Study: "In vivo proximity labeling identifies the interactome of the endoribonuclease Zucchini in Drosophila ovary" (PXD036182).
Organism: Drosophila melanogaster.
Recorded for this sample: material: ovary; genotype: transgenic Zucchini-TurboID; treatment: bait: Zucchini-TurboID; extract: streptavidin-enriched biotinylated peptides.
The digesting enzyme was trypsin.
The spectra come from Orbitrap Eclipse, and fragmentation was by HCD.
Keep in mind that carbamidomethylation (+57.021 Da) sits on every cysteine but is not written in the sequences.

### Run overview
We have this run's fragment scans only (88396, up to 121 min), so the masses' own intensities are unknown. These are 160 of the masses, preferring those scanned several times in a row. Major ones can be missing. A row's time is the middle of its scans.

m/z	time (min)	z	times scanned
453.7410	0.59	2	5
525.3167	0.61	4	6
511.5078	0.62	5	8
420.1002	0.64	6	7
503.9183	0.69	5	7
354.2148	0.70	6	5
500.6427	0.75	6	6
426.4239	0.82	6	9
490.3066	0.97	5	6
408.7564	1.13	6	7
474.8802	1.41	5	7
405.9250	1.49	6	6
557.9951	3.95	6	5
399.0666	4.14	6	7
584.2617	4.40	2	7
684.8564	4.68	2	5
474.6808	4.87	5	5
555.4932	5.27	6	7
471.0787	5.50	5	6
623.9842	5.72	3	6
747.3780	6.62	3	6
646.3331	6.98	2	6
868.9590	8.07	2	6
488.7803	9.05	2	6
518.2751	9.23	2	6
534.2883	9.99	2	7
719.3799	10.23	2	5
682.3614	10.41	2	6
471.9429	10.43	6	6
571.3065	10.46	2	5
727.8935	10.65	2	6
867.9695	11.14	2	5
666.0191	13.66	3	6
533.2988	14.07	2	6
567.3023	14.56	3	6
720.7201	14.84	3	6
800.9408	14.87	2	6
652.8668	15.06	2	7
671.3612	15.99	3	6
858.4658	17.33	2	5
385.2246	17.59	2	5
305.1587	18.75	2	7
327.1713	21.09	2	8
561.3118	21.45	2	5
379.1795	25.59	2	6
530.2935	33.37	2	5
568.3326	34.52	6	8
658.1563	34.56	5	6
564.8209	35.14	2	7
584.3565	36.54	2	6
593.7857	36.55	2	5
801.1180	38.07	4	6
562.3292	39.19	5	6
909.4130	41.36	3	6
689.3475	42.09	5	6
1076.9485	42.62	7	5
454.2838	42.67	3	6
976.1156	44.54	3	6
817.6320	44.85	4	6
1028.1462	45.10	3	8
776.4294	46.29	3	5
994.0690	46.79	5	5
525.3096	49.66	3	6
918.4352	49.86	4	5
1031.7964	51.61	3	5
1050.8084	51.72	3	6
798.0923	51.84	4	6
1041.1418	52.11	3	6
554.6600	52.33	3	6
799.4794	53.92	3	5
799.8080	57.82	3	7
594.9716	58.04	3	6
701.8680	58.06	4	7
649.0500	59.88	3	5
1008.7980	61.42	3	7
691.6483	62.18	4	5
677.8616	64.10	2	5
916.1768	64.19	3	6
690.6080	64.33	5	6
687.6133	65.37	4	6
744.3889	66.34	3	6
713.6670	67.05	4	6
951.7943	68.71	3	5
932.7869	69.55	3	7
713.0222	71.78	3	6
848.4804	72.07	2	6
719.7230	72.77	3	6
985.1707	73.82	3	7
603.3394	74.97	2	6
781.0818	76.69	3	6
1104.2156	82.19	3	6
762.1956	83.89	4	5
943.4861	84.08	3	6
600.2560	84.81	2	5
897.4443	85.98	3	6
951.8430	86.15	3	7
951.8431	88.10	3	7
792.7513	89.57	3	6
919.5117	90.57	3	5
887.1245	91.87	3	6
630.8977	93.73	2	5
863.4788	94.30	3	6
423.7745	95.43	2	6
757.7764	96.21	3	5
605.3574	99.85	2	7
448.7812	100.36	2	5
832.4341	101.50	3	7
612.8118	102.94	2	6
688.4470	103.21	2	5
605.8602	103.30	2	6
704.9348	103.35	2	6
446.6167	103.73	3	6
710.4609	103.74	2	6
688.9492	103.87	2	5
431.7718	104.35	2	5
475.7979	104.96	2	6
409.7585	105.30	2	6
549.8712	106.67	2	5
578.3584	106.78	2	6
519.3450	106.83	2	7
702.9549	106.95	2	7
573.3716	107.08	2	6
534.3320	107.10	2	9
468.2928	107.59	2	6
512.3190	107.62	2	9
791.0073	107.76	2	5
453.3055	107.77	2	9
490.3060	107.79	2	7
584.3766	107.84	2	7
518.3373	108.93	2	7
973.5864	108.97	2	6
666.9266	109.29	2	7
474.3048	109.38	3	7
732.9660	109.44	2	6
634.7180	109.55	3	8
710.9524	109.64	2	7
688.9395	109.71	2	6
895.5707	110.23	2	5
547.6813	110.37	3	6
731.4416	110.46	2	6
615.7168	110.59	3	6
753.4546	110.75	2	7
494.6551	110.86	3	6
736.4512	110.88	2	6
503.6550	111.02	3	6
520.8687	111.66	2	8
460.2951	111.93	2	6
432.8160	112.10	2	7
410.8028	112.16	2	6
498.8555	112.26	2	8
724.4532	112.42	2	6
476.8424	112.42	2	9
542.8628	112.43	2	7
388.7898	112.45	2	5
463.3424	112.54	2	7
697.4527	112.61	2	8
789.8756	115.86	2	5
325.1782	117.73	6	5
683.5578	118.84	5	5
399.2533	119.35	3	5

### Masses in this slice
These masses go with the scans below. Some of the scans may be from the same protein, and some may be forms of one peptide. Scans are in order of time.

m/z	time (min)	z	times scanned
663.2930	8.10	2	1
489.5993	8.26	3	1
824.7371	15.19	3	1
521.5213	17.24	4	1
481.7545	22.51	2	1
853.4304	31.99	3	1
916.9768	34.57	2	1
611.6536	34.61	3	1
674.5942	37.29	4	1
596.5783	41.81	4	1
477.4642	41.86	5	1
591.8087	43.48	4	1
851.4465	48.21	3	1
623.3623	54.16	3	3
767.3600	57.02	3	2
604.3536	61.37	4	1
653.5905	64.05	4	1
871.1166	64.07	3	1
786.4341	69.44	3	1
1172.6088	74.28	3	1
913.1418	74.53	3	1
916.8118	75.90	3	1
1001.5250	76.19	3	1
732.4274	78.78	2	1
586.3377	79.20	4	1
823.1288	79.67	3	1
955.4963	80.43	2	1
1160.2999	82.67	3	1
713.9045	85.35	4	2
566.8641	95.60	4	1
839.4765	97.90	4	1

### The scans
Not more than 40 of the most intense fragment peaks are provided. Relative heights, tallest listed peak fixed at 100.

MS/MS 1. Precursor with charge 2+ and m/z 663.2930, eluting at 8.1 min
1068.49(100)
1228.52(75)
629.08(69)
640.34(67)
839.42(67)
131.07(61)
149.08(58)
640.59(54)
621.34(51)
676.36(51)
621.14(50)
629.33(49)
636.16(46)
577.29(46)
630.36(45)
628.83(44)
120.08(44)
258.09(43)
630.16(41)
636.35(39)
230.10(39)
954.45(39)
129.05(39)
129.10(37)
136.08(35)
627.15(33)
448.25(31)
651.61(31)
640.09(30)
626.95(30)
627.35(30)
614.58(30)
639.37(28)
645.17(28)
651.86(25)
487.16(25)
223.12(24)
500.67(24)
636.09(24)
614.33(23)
Annotated peaks:
y4	448.25
y5	577.29
y6	676.36
y7	839.42
y8	954.45
y9	1068.49
y10	1228.52
b2	258.09
b4	487.16
a2	230.10
imm(Y)	136.08
Candidate: PCNDYVETATR (confidence 99%)
Source protein: Small ribosomal subunit protein uS3 (RpS3, Q06559)

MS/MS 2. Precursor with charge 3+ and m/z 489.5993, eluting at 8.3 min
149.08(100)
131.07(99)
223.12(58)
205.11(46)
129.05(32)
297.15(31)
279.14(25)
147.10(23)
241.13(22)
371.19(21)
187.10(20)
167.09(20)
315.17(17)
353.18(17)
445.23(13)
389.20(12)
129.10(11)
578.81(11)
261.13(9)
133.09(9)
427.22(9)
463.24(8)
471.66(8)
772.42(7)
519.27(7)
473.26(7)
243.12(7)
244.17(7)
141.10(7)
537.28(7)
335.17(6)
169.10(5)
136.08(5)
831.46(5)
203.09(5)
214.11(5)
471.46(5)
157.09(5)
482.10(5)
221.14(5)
Annotated peaks:
y2	244.17
y7	772.42
y11^2	578.81
y1-H2O	129.10
Candidate: AAPAPSTVEEAAKPK (confidence 60%); else something else (confidence 40%)
Source protein: A-kinase anchor protein 200 (Akap200, Q9VLL3), if the peptide is right

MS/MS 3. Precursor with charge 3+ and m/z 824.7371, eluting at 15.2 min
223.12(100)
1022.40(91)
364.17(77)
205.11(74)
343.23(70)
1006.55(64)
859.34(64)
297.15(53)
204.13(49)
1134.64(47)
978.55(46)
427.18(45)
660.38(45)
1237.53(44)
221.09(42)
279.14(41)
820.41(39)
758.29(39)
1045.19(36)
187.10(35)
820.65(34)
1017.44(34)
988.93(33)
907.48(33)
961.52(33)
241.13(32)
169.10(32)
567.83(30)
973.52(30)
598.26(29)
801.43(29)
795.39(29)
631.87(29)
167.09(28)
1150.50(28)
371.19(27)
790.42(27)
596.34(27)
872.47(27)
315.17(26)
Annotated peaks:
y3	343.23
y7	801.43
y8	872.47
y9	973.52
b2	169.10
b4	427.18
b8	795.39
Candidate: PAEEPATVTATESNTTATEEVPVK (confidence 90%)
Source protein: A-kinase anchor protein 200 (Akap200, Q9VLL3)

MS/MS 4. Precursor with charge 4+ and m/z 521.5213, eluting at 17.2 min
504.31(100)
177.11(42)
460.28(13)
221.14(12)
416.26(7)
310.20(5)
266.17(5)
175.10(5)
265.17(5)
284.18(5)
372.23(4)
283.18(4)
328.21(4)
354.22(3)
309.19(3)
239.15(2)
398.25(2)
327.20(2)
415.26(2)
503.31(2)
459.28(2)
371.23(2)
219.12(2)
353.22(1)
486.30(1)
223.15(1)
Annotated peaks:
y7-NH3^2	371.23
Candidate: YIMESGAKGCEVVVSGKLR (confidence 60%); else something else (confidence 40%)
Source protein: Small ribosomal subunit protein uS3 (RpS3, Q06559), if the peptide is right

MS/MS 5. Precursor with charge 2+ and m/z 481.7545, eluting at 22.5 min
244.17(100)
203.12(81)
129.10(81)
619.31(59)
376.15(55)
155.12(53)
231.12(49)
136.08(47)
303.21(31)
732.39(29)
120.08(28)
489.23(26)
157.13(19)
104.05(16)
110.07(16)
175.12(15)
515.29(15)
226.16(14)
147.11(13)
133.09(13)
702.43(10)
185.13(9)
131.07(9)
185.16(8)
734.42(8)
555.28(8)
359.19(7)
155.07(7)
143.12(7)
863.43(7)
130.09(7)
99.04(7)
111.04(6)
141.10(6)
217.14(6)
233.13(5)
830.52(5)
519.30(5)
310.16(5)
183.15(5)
Annotated peaks:
y1	147.11
y2	244.17
y3	359.19
y5	619.31
y5^2	310.16
y6	732.39
y7	863.43
b2	231.12
y1-H2O	129.10
y1-NH3	130.09
y2-H2O	226.16
a2	203.12
PYD internal	376.15
LPYD internal	489.23
imm(M)	104.05
imm(Y)	136.08
Candidate: VMLPYDPK (confidence 99%)
Source protein: Small ribosomal subunit protein uS3 (RpS3, Q06559)

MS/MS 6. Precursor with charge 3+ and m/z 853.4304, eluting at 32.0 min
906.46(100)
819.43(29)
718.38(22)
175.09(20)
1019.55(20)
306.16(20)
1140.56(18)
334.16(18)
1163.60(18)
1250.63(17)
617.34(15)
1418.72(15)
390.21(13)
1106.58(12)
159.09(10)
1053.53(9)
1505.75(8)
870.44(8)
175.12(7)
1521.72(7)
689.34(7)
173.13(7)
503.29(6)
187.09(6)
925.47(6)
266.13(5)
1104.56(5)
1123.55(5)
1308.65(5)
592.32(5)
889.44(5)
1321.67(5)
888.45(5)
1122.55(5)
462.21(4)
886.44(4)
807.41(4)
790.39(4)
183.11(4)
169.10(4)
Annotated peaks:
y1	175.12
y3	390.21
y4	503.29
y5	617.34
y6	718.38
y7	819.43
y8	906.46
y9	1019.55
y10	1106.58
y11	1163.60
y12	1250.63
y13	1321.67
y14	1418.72
y15	1505.75
b2	334.16
b3	462.21
b5	689.34
b7	925.47
b8	1053.53
b9	1140.56
b11	1308.65
y8-H2O	888.45
y8-NH3	889.44
y21-NH3^2	1104.56
b9-H2O	1122.55
b14-H2O	1521.72
a2	306.16
PA internal	169.10
HQ internal	266.13
imm(W)	159.09
Candidate: FWQNLVHQSPASGSISTTNITNR (confidence 99%)
Source protein: Inorganic pyrophosphatase (Nurf-38, O77460)

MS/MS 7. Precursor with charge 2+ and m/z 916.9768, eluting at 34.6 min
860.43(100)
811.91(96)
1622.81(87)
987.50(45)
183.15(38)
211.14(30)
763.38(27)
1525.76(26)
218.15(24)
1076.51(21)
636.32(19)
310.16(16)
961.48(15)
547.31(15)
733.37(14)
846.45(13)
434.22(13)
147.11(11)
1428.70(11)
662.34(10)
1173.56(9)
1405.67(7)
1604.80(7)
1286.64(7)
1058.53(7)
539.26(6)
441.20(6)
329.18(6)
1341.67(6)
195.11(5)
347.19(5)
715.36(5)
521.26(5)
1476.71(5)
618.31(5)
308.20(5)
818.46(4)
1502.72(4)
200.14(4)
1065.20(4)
Annotated peaks:
y1	147.11
y2	218.15
y3	347.19
y4	434.22
y5	547.31
y6	662.34
y9	987.50
y10	1341.67
y11	1428.70
y12	1525.76
y12^2	763.38
y13	1622.81
y13^2	811.91
y14^2	860.43
b2	211.14
b3	308.20
b6	846.45
b10	1286.64
y2-H2O	200.14
y3-H2O	329.18
y13-H2O	1604.80
a2	183.15
a6	818.46
PP internal	195.11
PLDD internal	441.20
PSK[+226.0776]-H2O internal	521.26
PSK[+226.0776] internal	539.26
PPSK[+226.0776] internal	636.32
PPPSK[+226.0776] internal	733.37
Candidate: IPPPSK[+226.0776]PLDDLSEAK (confidence 90%)
Source protein: Small ribosomal subunit protein uS3 (RpS3, Q06559)

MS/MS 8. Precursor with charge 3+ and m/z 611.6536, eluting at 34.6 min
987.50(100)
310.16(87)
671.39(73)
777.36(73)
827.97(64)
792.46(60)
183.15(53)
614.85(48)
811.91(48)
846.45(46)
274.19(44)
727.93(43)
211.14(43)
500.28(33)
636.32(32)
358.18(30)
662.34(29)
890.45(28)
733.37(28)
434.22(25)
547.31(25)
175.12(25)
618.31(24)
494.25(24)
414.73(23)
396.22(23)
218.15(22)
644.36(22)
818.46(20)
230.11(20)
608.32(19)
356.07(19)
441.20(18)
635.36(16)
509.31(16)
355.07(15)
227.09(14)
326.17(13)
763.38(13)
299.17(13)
Same neutral mass as scan 7, in a different charge state and at about the same time. Recurring here: that scan's b6, y2, y4, y5, y6, y9, y12^2 and y13^2.
Annotated peaks:
y2	218.15
y4	434.22
y5	547.31
y6	662.34
y7	777.36
y8	890.45
y9	987.50
y9^2	494.25
y12^2	763.38
y13^2	811.91
b2	211.14
b6	846.45
b6-H2O^2	414.73
a2	183.15
a6	818.46
PLD internal	326.17
PLDD internal	441.20
PPSK[+226.0776] internal	636.32
PPPSK[+226.0776] internal	733.37
Candidate: IPPPSK[+226.0776]PLDDLSEAK (confidence 85%); else something else (confidence 15%)
Source protein: Small ribosomal subunit protein uS3 (RpS3, Q06559)

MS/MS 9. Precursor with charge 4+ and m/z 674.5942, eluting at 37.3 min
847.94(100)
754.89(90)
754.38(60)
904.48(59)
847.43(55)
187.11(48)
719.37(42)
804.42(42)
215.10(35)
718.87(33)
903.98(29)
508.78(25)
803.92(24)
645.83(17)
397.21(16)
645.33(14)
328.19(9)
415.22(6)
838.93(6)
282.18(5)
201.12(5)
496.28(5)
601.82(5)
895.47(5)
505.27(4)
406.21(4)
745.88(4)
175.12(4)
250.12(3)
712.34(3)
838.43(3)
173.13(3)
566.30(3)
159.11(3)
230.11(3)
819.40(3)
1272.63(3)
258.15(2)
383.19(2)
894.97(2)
Annotated peaks:
y12^2	712.34
y14^2	819.40
b20^3	754.38
a2	250.12
Candidate: NYNPKSQILTLTAEVTKQCAQCK (confidence 60%); else something else (confidence 40%)
Source protein: HECT and RLD domain containing E3 ubiquitin ligase 4, isoform C (Herc4, E8NHA2), if the peptide is right
Likely co-fragmented peptide: DVLSVAFSADNRQIVSGSR, charge 3, m/z 674.35; its peaks: y1 175.12, b2 215.10, b3 328.19, y4 406.21, b4 415.22, y5 505.27

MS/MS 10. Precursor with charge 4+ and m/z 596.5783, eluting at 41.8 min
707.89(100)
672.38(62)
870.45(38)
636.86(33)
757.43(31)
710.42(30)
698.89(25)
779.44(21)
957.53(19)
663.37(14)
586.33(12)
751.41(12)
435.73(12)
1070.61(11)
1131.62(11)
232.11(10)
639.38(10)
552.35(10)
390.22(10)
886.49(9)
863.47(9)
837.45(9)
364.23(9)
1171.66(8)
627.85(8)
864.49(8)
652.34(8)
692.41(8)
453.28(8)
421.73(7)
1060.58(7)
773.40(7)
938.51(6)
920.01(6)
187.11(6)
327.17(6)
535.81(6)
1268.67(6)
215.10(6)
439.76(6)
Annotated peaks:
y6	773.40
y7	886.49
y8	957.53
y9	1070.61
y9^2	535.81
y10	1171.66
y10^2	586.33
y11^2	636.86
y12^2	672.38
y13^2	707.89
y14^2	757.43
y15^2	837.45
b4	453.28
b5	552.35
b6	639.38
b7	710.42
b8	870.45
b8^2	435.73
y11-H2O^2	627.85
y12-H2O^2	663.37
y13-H2O^2	698.89
b7-H2O	692.41
VS internal	187.11
Candidate: NPKIVSACVAATTLALREFGHK (confidence 99%)
Source protein: Protein mini spindles (msps, Q9VEZ3)

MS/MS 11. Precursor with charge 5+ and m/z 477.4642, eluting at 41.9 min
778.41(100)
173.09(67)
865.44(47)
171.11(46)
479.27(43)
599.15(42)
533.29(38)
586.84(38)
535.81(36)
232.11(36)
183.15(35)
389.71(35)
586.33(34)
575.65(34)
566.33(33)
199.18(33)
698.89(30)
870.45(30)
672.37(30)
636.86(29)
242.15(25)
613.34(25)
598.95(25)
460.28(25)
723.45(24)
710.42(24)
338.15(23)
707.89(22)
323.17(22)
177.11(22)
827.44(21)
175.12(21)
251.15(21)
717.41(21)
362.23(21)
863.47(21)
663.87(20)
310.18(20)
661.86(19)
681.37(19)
The same neutral mass as scan 10, in a different charge state and at about the same time. Shared peaks include scan 10's b7, b8, y9^2, y10^2, y11^2, y12^2 and y13^2.
Annotated peaks:
y8^2	479.27
y9^2	535.81
y10^2	586.33
y11^2	636.86
y12^2	672.37
y13^2	707.89
b7	710.42
b8	870.45
y13-H2O^2	698.89
b3-NH3	323.17
VAA internal	242.15
y10^2 isotope	586.84
Candidate: NPKIVSACVAATTLALREFGHK (confidence 90%)
Source protein: Protein mini spindles (msps, Q9VEZ3)

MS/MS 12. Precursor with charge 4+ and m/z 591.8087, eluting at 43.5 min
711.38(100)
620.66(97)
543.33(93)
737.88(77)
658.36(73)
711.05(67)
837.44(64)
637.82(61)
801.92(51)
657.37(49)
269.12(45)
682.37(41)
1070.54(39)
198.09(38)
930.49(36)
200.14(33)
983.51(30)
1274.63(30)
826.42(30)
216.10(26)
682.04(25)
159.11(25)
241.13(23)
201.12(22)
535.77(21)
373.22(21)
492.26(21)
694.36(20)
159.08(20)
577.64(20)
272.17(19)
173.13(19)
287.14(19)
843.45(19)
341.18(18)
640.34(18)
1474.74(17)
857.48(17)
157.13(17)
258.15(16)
Annotated peaks: no assignments
Candidate: no peptide assigned

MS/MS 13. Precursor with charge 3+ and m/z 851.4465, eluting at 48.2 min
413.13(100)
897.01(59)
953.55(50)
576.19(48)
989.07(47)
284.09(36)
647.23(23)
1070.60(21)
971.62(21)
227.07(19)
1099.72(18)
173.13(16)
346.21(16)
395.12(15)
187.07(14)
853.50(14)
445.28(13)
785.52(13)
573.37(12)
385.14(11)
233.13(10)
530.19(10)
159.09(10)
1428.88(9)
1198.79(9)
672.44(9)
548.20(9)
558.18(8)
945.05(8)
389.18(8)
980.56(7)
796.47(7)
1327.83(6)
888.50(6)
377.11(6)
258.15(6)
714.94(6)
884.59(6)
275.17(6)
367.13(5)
Annotated peaks: no assignments
Candidate: none found

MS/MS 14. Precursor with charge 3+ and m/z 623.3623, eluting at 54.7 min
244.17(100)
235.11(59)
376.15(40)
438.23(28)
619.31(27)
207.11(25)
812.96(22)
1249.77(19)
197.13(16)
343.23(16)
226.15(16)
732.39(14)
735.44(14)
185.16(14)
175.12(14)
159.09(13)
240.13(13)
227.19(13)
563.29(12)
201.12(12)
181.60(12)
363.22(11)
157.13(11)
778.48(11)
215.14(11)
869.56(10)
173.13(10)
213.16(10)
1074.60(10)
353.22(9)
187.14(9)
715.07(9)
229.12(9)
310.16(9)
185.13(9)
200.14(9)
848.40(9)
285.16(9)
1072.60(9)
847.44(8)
Against scan 5, this peptide measures about 905.57 Da heavier. The peaks in common include that scan's y2, y5, y5^2 and y6.
Annotated peaks:
y2	244.17
y5	619.31
y5^2	310.16
y6	732.39
b5	438.23
b8	778.48
b12	1249.77
b15^2	812.96
y2-H2O	226.15
a3	240.13
PYD internal	376.15
Candidate: [-17.0265]-QGVLGIKVKVMLPYDPK (confidence 90%)
Source protein: Small ribosomal subunit protein uS3 (RpS3, Q06559)

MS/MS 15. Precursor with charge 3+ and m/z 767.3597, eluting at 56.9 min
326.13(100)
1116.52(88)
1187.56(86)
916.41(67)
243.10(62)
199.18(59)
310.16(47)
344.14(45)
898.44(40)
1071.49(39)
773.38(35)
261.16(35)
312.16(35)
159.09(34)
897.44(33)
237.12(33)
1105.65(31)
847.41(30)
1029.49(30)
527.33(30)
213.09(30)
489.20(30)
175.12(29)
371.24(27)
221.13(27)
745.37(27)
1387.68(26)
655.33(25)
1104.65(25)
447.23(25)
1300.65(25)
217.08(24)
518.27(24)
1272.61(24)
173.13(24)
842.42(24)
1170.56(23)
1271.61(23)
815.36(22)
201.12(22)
Annotated peaks:
y2	261.16
y3	447.23
y4	518.27
y5	655.33
y6	815.36
y7	916.41
y8	1029.49
y9	1116.52
y10	1187.56
y11	1300.65
y12	1387.68
y14^2	773.38
y16^2	897.44
b2	243.10
b3	344.14
b3-H2O	326.13
b4-H2O	489.20
SL-CO internal	173.13
SL internal	201.12
imm(W)	159.09
Candidate: [+42.0106]-AETYTFGTSLASITCHAWNK (confidence 99%)
Source protein: Actin-related protein 2/3 complex subunit (Arpc1, O97182)

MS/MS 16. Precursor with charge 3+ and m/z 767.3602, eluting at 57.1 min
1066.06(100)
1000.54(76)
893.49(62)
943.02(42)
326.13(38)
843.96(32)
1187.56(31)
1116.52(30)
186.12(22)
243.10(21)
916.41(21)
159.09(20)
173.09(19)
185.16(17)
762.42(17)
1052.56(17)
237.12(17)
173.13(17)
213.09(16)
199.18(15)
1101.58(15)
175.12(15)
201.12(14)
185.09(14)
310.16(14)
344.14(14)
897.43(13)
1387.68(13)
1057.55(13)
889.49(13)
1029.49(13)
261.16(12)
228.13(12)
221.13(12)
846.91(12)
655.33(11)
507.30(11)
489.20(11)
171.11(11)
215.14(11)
The same precursor as scan 15 and at about the same time. Recurring here: that scan's y2, y5, y7, y8, y9, y10, y12 and y16^2.
Annotated peaks:
y2	261.16
y5	655.33
y7	916.41
y8	1029.49
y9	1116.52
y10	1187.56
y12	1387.68
y15^2	846.91
y16^2	897.43
b2	243.10
b3	344.14
b3-H2O	326.13
b4-H2O	489.20
imm(W)	159.09
Candidate: [+42.0106]-AETYTFGTSLASITCHAWNK (confidence 99%)
Source protein: Actin-related protein 2/3 complex subunit (Arpc1, O97182)

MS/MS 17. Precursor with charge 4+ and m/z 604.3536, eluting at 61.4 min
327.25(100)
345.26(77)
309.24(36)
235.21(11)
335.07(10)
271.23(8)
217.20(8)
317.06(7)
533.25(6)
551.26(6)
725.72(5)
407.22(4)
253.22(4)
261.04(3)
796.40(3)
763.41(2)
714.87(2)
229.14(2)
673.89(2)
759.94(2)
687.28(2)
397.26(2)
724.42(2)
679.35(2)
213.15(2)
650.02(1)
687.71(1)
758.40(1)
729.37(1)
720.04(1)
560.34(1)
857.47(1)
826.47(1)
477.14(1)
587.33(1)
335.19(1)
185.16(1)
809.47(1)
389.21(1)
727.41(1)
Annotated peaks:
b7	758.40
b8	857.47
a2	185.16
Candidate: VITKDSNVVLVAMAGKCLALLAK (confidence 60%); else something else (confidence 40%)
Source protein: Protein mini spindles (msps, Q9VEZ3), if the peptide is right

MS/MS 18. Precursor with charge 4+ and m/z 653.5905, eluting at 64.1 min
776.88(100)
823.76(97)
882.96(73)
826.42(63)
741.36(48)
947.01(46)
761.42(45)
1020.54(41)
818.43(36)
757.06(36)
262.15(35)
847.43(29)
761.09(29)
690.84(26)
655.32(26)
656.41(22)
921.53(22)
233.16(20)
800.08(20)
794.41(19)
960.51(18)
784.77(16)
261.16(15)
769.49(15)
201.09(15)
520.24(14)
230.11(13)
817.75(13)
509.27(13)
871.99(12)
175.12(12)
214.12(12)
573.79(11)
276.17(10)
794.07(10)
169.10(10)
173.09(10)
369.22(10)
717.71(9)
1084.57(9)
Annotated peaks:
y1	175.12
y2	262.15
y4	520.24
y8^2	509.27
y9^2	573.79
y10^2	655.32
y11^2	690.84
y12^2	741.36
y13^2	776.88
y14^2	826.42
y15^2	882.96
y16^2	947.01
y17^2	1020.54
y18^2	1084.57
y19^3	757.06
y20^3	800.08
y21^3	823.76
b3	214.12
b8	847.43
b9	960.51
AT internal	173.09
AE internal	201.09
TQ internal	230.11
FK internal	276.17
Candidate: AAAETQFKLVATAYEILRDEESR (confidence 99%)
Source protein: DnaJ homolog subfamily C member 25 homolog (CG7872, Q9VXT2)

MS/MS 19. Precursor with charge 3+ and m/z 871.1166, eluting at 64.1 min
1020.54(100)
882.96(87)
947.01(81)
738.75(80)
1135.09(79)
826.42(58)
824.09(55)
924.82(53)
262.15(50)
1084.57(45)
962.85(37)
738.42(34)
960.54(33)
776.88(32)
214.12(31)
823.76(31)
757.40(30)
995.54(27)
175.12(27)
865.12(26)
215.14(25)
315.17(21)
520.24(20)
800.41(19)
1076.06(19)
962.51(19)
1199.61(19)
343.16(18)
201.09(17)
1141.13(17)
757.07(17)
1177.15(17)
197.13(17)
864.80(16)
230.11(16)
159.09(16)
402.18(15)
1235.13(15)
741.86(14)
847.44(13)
The same neutral mass as scan 18, at another charge and at about the same time. Shared peaks include scan 18's y4, y13^2, y14^2, y15^2, y16^2, y17^2, y18^2 and y21^3.
Annotated peaks:
y1	175.12
y2	262.15
y4	520.24
y13^2	776.88
y14^2	826.42
y15^2	882.96
y16^2	947.01
y17^2	1020.54
y18^2	1084.57
y19^2	1135.09
y20^2	1199.61
y21^2	1235.13
y21^3	823.76
b3	214.12
b4	343.16
b8	847.44
y18-NH3^2	1076.06
a4	315.17
prec-H2O^3	865.12
AE internal	201.09
TQ internal	230.11
y21^3 isotope	824.09
Candidate: AAAETQFKLVATAYEILRDEESR (confidence 99%)
Source protein: DnaJ homolog subfamily C member 25 homolog (CG7872, Q9VXT2)

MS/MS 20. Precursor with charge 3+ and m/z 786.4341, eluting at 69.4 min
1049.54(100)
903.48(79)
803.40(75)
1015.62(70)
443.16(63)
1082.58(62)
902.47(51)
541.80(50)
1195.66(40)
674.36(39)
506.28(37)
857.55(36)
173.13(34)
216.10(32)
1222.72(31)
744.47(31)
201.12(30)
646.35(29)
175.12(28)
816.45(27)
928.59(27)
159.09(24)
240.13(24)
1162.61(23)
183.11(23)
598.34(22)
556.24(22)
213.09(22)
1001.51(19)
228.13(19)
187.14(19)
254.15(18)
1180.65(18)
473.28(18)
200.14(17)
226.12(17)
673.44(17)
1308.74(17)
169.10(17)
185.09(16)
Annotated peaks:
y1	175.12
y5	473.28
y7	674.36
y8	803.40
y9	902.47
y10	1049.54
y11	1162.61
b10^2	506.28
b11	1082.58
b11^2	541.80
b12	1195.66
b12^2	598.34
b13	1308.74
Candidate: ALAQEKGLEAALIFVENSGLAGR (confidence 90%)
Source protein: Protein mini spindles (msps, Q9VEZ3)

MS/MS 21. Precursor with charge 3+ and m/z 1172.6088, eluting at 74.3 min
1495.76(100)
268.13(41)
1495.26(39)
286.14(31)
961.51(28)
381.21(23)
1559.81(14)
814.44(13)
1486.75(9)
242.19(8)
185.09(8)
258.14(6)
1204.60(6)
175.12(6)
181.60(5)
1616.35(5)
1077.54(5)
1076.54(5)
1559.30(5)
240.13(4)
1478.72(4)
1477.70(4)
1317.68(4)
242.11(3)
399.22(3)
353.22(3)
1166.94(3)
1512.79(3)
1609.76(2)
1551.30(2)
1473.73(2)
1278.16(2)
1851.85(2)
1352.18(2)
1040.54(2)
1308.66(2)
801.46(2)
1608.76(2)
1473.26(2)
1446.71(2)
Annotated peaks:
y1	175.12
y7	814.44
y8	961.51
y9	1076.54
y10	1204.60
y11	1317.68
y12	1477.70
y13	1608.76
y23^2	1308.66
y26^2	1495.26
y27^2	1559.30
b2	185.09
b3	286.14
b4	399.22
b23^2	1278.16
y26-NH3^2	1486.75
b3-H2O	268.13
b4-H2O	381.21
a3	258.14
prec-NH3^3	1166.94
LK internal	242.19
y9 isotope	1077.54
y26^2 isotope	1495.76
y27^2 isotope	1559.81
y13 isotope	1609.76
Candidate: [+42.0106]-AATLKPYLTAVRHSLTAAMCLQDFPSQVVER (confidence 99%)
Source protein: Actin-related protein 2/3 complex subunit 4 (Arpc4, Q9VMH2)

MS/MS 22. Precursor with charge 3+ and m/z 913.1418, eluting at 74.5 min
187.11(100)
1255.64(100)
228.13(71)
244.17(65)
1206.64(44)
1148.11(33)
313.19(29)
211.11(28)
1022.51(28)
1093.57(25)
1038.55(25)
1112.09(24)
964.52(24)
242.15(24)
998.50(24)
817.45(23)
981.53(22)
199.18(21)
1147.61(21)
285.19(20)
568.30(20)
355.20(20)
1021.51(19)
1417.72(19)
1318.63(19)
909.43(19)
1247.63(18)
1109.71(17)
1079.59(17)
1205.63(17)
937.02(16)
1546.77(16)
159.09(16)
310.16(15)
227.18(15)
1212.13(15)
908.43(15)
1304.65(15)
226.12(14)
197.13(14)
Annotated peaks:
y2	244.17
y7	817.45
y8	964.52
y9	1093.57
y10	1206.64
y16^2	981.53
y17^2	1038.55
y18^2	1112.09
y19^2	1147.61
y20^2	1212.13
y21^2	1255.64
b2	228.13
b21^2	1247.63
y3-NH3	355.20
b2-NH3	211.11
II-CO internal	199.18
QP internal	226.12
II internal	227.18
QL internal	242.15
imm(W)	159.09
y19^2 isotope	1148.11
Candidate: VQSEAFNWVNRSIIEFGFQLQPK (confidence 99%)
Source protein: Protein mini spindles (msps, Q9VEZ3)

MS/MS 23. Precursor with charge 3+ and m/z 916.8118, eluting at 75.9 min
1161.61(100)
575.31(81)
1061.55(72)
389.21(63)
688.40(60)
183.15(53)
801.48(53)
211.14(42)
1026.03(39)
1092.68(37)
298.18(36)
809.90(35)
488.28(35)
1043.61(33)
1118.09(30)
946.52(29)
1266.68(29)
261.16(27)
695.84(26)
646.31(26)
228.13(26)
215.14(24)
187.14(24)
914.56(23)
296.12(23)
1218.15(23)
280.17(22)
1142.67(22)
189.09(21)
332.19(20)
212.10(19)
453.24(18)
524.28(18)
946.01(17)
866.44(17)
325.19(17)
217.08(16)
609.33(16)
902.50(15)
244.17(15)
Annotated peaks:
y2	261.16
y3	332.19
y4	389.21
y5	488.28
y6	575.31
y7	688.40
y8	801.48
y9	914.56
y10	1043.61
y11	1142.67
y17^2	902.50
y18^2	946.01
y19^2	1026.03
y20^2	1061.55
y21^2	1118.09
y22^2	1161.61
y23^2	1218.15
y24^2	1266.68
b2	217.08
b3-H2O	296.12
b6-H2O	609.33
a2	189.09
PL-CO internal	183.15
PL internal	211.14
VGA internal	228.13
PLS-H2O internal	280.17
PLS internal	298.18
y18^2 isotope	946.52
Candidate: DTPLSLACSGGRYEVVELLLSVGANK (confidence 99%)
Source protein: Ankyrin repeat and KH domain-containing protein mask (mask, Q9VCA8)

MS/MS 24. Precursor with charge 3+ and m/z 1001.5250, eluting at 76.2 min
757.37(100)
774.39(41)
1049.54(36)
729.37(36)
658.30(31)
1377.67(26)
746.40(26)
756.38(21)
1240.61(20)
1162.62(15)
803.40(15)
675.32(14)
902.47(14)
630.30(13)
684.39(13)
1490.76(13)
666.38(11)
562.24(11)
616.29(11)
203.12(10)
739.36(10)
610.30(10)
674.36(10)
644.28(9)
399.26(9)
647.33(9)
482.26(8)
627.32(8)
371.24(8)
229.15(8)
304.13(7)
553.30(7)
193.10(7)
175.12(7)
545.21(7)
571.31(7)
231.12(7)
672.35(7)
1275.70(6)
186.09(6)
Compared with scan 20, the neutral mass is about 645.27 Da heavier. Shared peaks include scan 20's y1, y7, y8, y9, y10 and y11.
Annotated peaks:
y1	175.12
y7	674.36
y8	803.40
y9	902.47
y10	1049.54
y11	1162.62
y12	1275.70
b2	231.12
a2	203.12
Candidate: MVVDSNALAQEKGLEAALIFVENSGLAGR (confidence 90%)
Source protein: Protein mini spindles (msps, Q9VEZ3)

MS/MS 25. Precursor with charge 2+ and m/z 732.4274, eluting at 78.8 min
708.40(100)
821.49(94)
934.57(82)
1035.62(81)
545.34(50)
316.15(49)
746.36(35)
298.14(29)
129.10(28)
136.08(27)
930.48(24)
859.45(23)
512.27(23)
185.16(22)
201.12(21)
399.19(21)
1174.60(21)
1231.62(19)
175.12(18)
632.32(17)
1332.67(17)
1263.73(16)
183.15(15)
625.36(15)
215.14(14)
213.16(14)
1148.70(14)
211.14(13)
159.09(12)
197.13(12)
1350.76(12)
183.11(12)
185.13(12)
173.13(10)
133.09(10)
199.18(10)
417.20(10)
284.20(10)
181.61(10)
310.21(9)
Annotated peaks:
y1	175.12
y5	545.34
y6	708.40
y7	821.49
y8	934.57
y9	1035.62
y10	1148.70
y11	1263.73
y12	1350.76
b2	201.12
b3	316.15
b2-H2O	183.11
b3-H2O	298.14
b5-H2O	512.27
b6-H2O	625.36
a2	173.13
LT-H2O internal	197.13
LT internal	215.14
SDLT internal	417.20
imm(Y)	136.08
Candidate: LSDLTLLYGLLSR (confidence 99%)
Source protein: Cullin-4A (Cul4, Q5BI50)
Likely co-fragmented peptide: VLASGLLLVTGPFALNSCPLR, charge 3, m/z 733.42; its peaks: b2 213.16, b3 284.20, y5 632.32, y6 746.36, y7 859.45, y8 930.48, y10 1174.60, y11 1231.62, y12 1332.67

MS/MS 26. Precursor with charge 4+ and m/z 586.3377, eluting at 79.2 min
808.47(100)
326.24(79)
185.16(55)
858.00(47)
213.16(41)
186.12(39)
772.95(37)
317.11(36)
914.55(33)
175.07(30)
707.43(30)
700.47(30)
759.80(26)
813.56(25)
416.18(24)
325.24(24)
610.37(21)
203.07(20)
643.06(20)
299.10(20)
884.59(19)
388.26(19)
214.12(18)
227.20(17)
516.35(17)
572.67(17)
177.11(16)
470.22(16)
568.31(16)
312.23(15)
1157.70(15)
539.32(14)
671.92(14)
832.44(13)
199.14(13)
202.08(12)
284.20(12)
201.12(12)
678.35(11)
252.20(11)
Annotated peaks:
y4	388.26
y5	516.35
y7	700.47
y8	813.56
y9	884.59
y11	1157.70
y13^2	671.92
y14^2	707.43
y15^2	772.95
y16^2	808.47
y16^3	539.32
y17^2	858.00
y18^2	914.55
y19^3	643.06
b2	203.07
b3	317.11
b4	416.18
y2-NH3	201.12
b3-H2O	299.10
a2	175.07
VL-CO internal	185.16
GK internal	186.12
VV internal	199.14
SN internal	202.08
VL internal	213.16
NV internal	214.12
LVA internal	284.20
VVL internal	312.23
Candidate: DSNVVLVAMAGKCLALLAKGLAK (confidence 99%)
Source protein: Protein mini spindles (msps, Q9VEZ3)

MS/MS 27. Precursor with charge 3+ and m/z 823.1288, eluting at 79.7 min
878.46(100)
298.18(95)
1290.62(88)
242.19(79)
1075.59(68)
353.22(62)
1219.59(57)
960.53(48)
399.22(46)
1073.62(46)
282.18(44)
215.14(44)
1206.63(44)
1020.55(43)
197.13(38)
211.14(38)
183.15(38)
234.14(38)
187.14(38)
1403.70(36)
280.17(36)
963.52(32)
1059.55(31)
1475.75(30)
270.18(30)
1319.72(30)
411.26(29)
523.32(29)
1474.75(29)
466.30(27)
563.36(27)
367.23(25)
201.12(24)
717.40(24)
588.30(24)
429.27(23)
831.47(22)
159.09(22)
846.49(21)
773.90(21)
Annotated peaks:
y2	234.14
y7	831.47
y10	1059.55
y11	1219.59
y12	1290.62
y13	1403.70
y14	1474.75
y17^2	878.46
y19^2	963.52
b2	215.14
b4	429.27
b2-H2O	197.13
b3-H2O	298.18
b4-H2O	411.26
a2	187.14
IP-CO internal	183.15
IS internal	201.12
IP internal	211.14
PLA internal	282.18
PLAA internal	353.22
PLAAI internal	466.30
y14 isotope	1475.75
Candidate: LTTLLGIPLAAIACGGNHSFLISK (confidence 90%)
Source protein: HECT and RLD domain containing E3 ubiquitin ligase 4, isoform C (Herc4, E8NHA2)

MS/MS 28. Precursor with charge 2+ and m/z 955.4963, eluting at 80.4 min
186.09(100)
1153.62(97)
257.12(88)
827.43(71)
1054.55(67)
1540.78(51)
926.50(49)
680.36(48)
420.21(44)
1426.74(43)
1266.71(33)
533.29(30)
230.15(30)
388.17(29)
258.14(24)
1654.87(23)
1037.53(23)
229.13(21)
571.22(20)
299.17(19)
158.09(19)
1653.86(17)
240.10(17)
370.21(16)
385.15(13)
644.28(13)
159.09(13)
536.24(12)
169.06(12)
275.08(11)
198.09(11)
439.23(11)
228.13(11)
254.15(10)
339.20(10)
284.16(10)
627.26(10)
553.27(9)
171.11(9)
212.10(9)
Annotated peaks:
y4	420.21
y5	533.29
y6	680.36
y7	827.43
y8	926.50
y9	1054.55
y10	1153.62
y11	1266.71
y12	1426.74
y13	1540.78
y14	1653.86
b2	186.09
b3	257.12
b4	370.21
b6	644.28
y2-H2O	258.14
y9-NH3	1037.53
b2-NH3	169.06
b3-NH3	240.10
b6-NH3	627.26
a2	158.09
a3	229.13
LN internal	228.13
NC internal	275.08
ALN internal	299.17
LNC internal	388.17
y14 isotope	1654.87
Candidate: NAALNCIVQVFFLSGEK (confidence 99%)
Source protein: Protein mini spindles (msps, Q9VEZ3)

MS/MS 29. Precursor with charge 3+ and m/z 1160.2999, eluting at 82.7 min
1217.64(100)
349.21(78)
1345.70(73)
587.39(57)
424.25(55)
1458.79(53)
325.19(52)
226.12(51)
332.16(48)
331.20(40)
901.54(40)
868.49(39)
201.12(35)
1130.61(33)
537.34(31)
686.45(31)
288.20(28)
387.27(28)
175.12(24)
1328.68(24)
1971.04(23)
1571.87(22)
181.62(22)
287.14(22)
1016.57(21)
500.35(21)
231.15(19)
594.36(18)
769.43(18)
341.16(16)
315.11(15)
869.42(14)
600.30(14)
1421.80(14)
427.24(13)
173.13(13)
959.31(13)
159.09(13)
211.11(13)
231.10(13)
Annotated peaks:
y1	175.12
y2	288.20
y3	387.27
y4	500.35
y5	587.39
y6	686.45
y8	901.54
y9	1016.57
y10	1130.61
y11	1217.64
y12	1345.70
y13	1458.79
y14	1571.87
y19	1971.04
b2	201.12
b3	332.16
b7	769.43
b8	868.49
y12-NH3	1328.68
b4-H2O	427.24
a2	173.13
PQ internal	226.12
PQV internal	325.19
GPW internal	341.16
PQVV internal	424.25
PQVVI internal	537.34
PQVVIG internal	594.36
imm(W)	159.09
Candidate: SLMLPQVVIGPWVSPSGSALLQSNDSQVSLVIR as its M+1 isotope (confidence 99%)
Source protein: HECT and RLD domain containing E3 ubiquitin ligase 4, isoform C (Herc4, E8NHA2)

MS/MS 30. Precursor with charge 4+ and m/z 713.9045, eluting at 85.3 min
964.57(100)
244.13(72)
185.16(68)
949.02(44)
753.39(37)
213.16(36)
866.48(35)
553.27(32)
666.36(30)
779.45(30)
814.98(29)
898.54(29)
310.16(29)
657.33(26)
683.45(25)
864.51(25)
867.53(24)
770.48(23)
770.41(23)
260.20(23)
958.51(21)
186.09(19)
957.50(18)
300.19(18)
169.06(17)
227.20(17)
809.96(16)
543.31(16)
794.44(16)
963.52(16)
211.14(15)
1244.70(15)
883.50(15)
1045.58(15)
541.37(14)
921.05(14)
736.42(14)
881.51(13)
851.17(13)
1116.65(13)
Annotated peaks:
y2	260.20
y5	543.31
y7	770.48
y8	867.53
b5	553.27
b6	666.36
b7	779.45
Candidate: TLSHNLLITELFNQLTFPVKPADLK (confidence 90%)
Source protein: Cullin-4A (Cul4, Q5BI50)

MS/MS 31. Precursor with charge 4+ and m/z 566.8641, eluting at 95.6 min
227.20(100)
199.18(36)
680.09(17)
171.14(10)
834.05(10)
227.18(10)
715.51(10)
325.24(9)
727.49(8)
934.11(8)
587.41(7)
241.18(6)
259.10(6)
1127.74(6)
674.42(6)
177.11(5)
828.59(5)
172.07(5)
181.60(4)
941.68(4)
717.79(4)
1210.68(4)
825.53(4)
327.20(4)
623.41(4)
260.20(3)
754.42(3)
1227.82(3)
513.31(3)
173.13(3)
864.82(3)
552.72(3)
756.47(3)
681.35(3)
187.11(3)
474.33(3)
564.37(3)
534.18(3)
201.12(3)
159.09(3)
Annotated peaks:
y2	260.20
y4	474.33
y5	587.41
y6	715.51
y7	828.59
y8	941.68
y10	1127.74
y10^2	564.37
y13^2	727.49
y15^2	834.05
y17^2	934.11
y19^3	680.09
y20^3	717.79
b2	227.18
y15-NH3^2	825.53
a2	199.18
GN internal	172.07
SI-CO internal	173.13
SI internal	201.12
GNS internal	259.10
INV internal	327.20
Candidate: LLGNSINVKVVGELIKLLTIK (confidence 99%)
Source protein: tRNA (cytosine(38)-C(5))-methyltransferase (Mt2, Q9U6H7)

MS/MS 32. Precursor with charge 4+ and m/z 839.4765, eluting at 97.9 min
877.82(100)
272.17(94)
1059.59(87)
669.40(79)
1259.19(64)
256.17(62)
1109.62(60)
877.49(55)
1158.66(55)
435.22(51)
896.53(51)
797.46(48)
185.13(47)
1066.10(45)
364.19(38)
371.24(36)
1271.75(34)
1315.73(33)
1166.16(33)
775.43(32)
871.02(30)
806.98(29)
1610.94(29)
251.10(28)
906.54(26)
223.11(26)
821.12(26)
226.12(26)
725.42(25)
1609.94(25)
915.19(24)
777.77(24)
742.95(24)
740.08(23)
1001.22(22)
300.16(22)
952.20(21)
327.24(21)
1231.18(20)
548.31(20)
Annotated peaks:
y14^2	742.95
y15^2	806.98
y16^2	871.02
y17^2	906.54
y20^2	1066.10
y21^2	1109.62
y21^3	740.08
y22^2	1166.16
y22^3	777.77
y24^2	1259.19
y25^2	1315.73
y25^3	877.49
y26^3	915.19
b2	185.13
b3	256.17
b7	725.42
AVE internal	300.16
y25^3 isotope	877.82
Candidate: LAAVEQLLGEISGFDAKQAGISQILIRTISGR (confidence 90%)
Source protein: Protein mini spindles (msps, Q9VEZ3)
Likely co-fragmented peptide: SYLALGGIMPQILVYVQGQLVPR, charge 3, m/z 839.14; its peaks: b2 251.10, y2 272.17, b3 364.19, y3 371.24, b4 435.22, b5 548.31, y6 669.40, b8 775.43, y7 797.46, y8 896.53, y9 1059.59, y10 1158.66, y11 1271.75, y14 1609.94

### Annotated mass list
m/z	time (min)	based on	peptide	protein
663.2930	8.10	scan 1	PCNDYVETATR	RpS3
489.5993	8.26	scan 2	AAPAPSTVEEAAKPK (uncertain)	Akap200, if the peptide is right
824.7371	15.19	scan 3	PAEEPATVTATESNTTATEEVPVK	Akap200
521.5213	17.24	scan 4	YIMESGAKGCEVVVSGKLR (uncertain)	RpS3, if the peptide is right
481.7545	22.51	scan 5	VMLPYDPK	RpS3
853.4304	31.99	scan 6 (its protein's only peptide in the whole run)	FWQNLVHQSPASGSISTTNITNR	Nurf-38 (rests on one peptide)
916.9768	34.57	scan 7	IPPPSK[+226.0776]PLDDLSEAK	RpS3
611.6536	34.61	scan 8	IPPPSK[+226.0776]PLDDLSEAK	RpS3
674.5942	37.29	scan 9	NYNPKSQILTLTAEVTKQCAQCK (uncertain)	Herc4, if the peptide is right
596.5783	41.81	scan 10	NPKIVSACVAATTLALREFGHK	msps
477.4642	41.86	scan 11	NPKIVSACVAATTLALREFGHK	msps
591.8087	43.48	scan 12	unassigned	-
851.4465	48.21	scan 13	unassigned	-
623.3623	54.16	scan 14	[-17.0265]-QGVLGIKVKVMLPYDPK	RpS3
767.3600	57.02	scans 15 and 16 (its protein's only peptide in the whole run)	[+42.0106]-AETYTFGTSLASITCHAWNK	Arpc1 (rests on one peptide)
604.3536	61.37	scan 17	VITKDSNVVLVAMAGKCLALLAK (uncertain)	msps, if the peptide is right
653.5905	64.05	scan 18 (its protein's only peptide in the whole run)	AAAETQFKLVATAYEILRDEESR	CG7872 (rests on one peptide)
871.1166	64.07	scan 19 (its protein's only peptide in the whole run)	AAAETQFKLVATAYEILRDEESR	CG7872 (rests on one peptide)
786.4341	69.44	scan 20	ALAQEKGLEAALIFVENSGLAGR	msps
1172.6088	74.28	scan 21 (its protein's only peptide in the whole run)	[+42.0106]-AATLKPYLTAVRHSLTAAMCLQDFPSQVVER	Arpc4 (rests on one peptide)
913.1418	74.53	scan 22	VQSEAFNWVNRSIIEFGFQLQPK	msps
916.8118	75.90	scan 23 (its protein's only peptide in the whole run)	DTPLSLACSGGRYEVVELLLSVGANK	mask (rests on one peptide)
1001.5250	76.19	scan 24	MVVDSNALAQEKGLEAALIFVENSGLAGR	msps
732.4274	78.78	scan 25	LSDLTLLYGLLSR	Cul4
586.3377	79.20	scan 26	DSNVVLVAMAGKCLALLAKGLAK	msps
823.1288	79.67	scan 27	LTTLLGIPLAAIACGGNHSFLISK	Herc4
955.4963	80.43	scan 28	NAALNCIVQVFFLSGEK	msps
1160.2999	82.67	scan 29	SLMLPQVVIGPWVSPSGSALLQSNDSQVSLVIR as its M+1 isotope	Herc4
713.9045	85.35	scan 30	TLSHNLLITELFNQLTFPVKPADLK	Cul4
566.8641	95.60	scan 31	LLGNSINVKVVGELIKLLTIK	Mt2
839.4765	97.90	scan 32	LAAVEQLLGEISGFDAKQAGISQILIRTISGR	msps

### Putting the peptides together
- Scans 1, 5, 7, 8 and 14: 4 peptides of Small ribosomal subunit protein uS3 (RpS3, Q06559). These scans cover residues 165-175, 181-197 and 230-244 of its 246 residues. Scan 4 may belong here too.
- Scans 10, 11, 20, 22, 24, 26, 28 and 32: 7 peptides of Protein mini spindles (msps, Q9VEZ3). These scans cover residues 56-84, 137-158, 331-353, 610-641, 726-748 and 1368-1384 of its 2042 residues. Scan 17 may belong here too.
- Scans 25 and 30: 2 peptides of Cullin-4A (Cul4, Q5BI50). These scans cover residues 377-389 and 771-795 of its 821 residues.
- Scans 27 and 29: 2 peptides of HECT and RLD domain containing E3 ubiquitin ligase 4, isoform C (Herc4, E8NHA2). These scans cover residues 197-220 and 347-379 of its 1062 residues. Scan 9 may belong here too.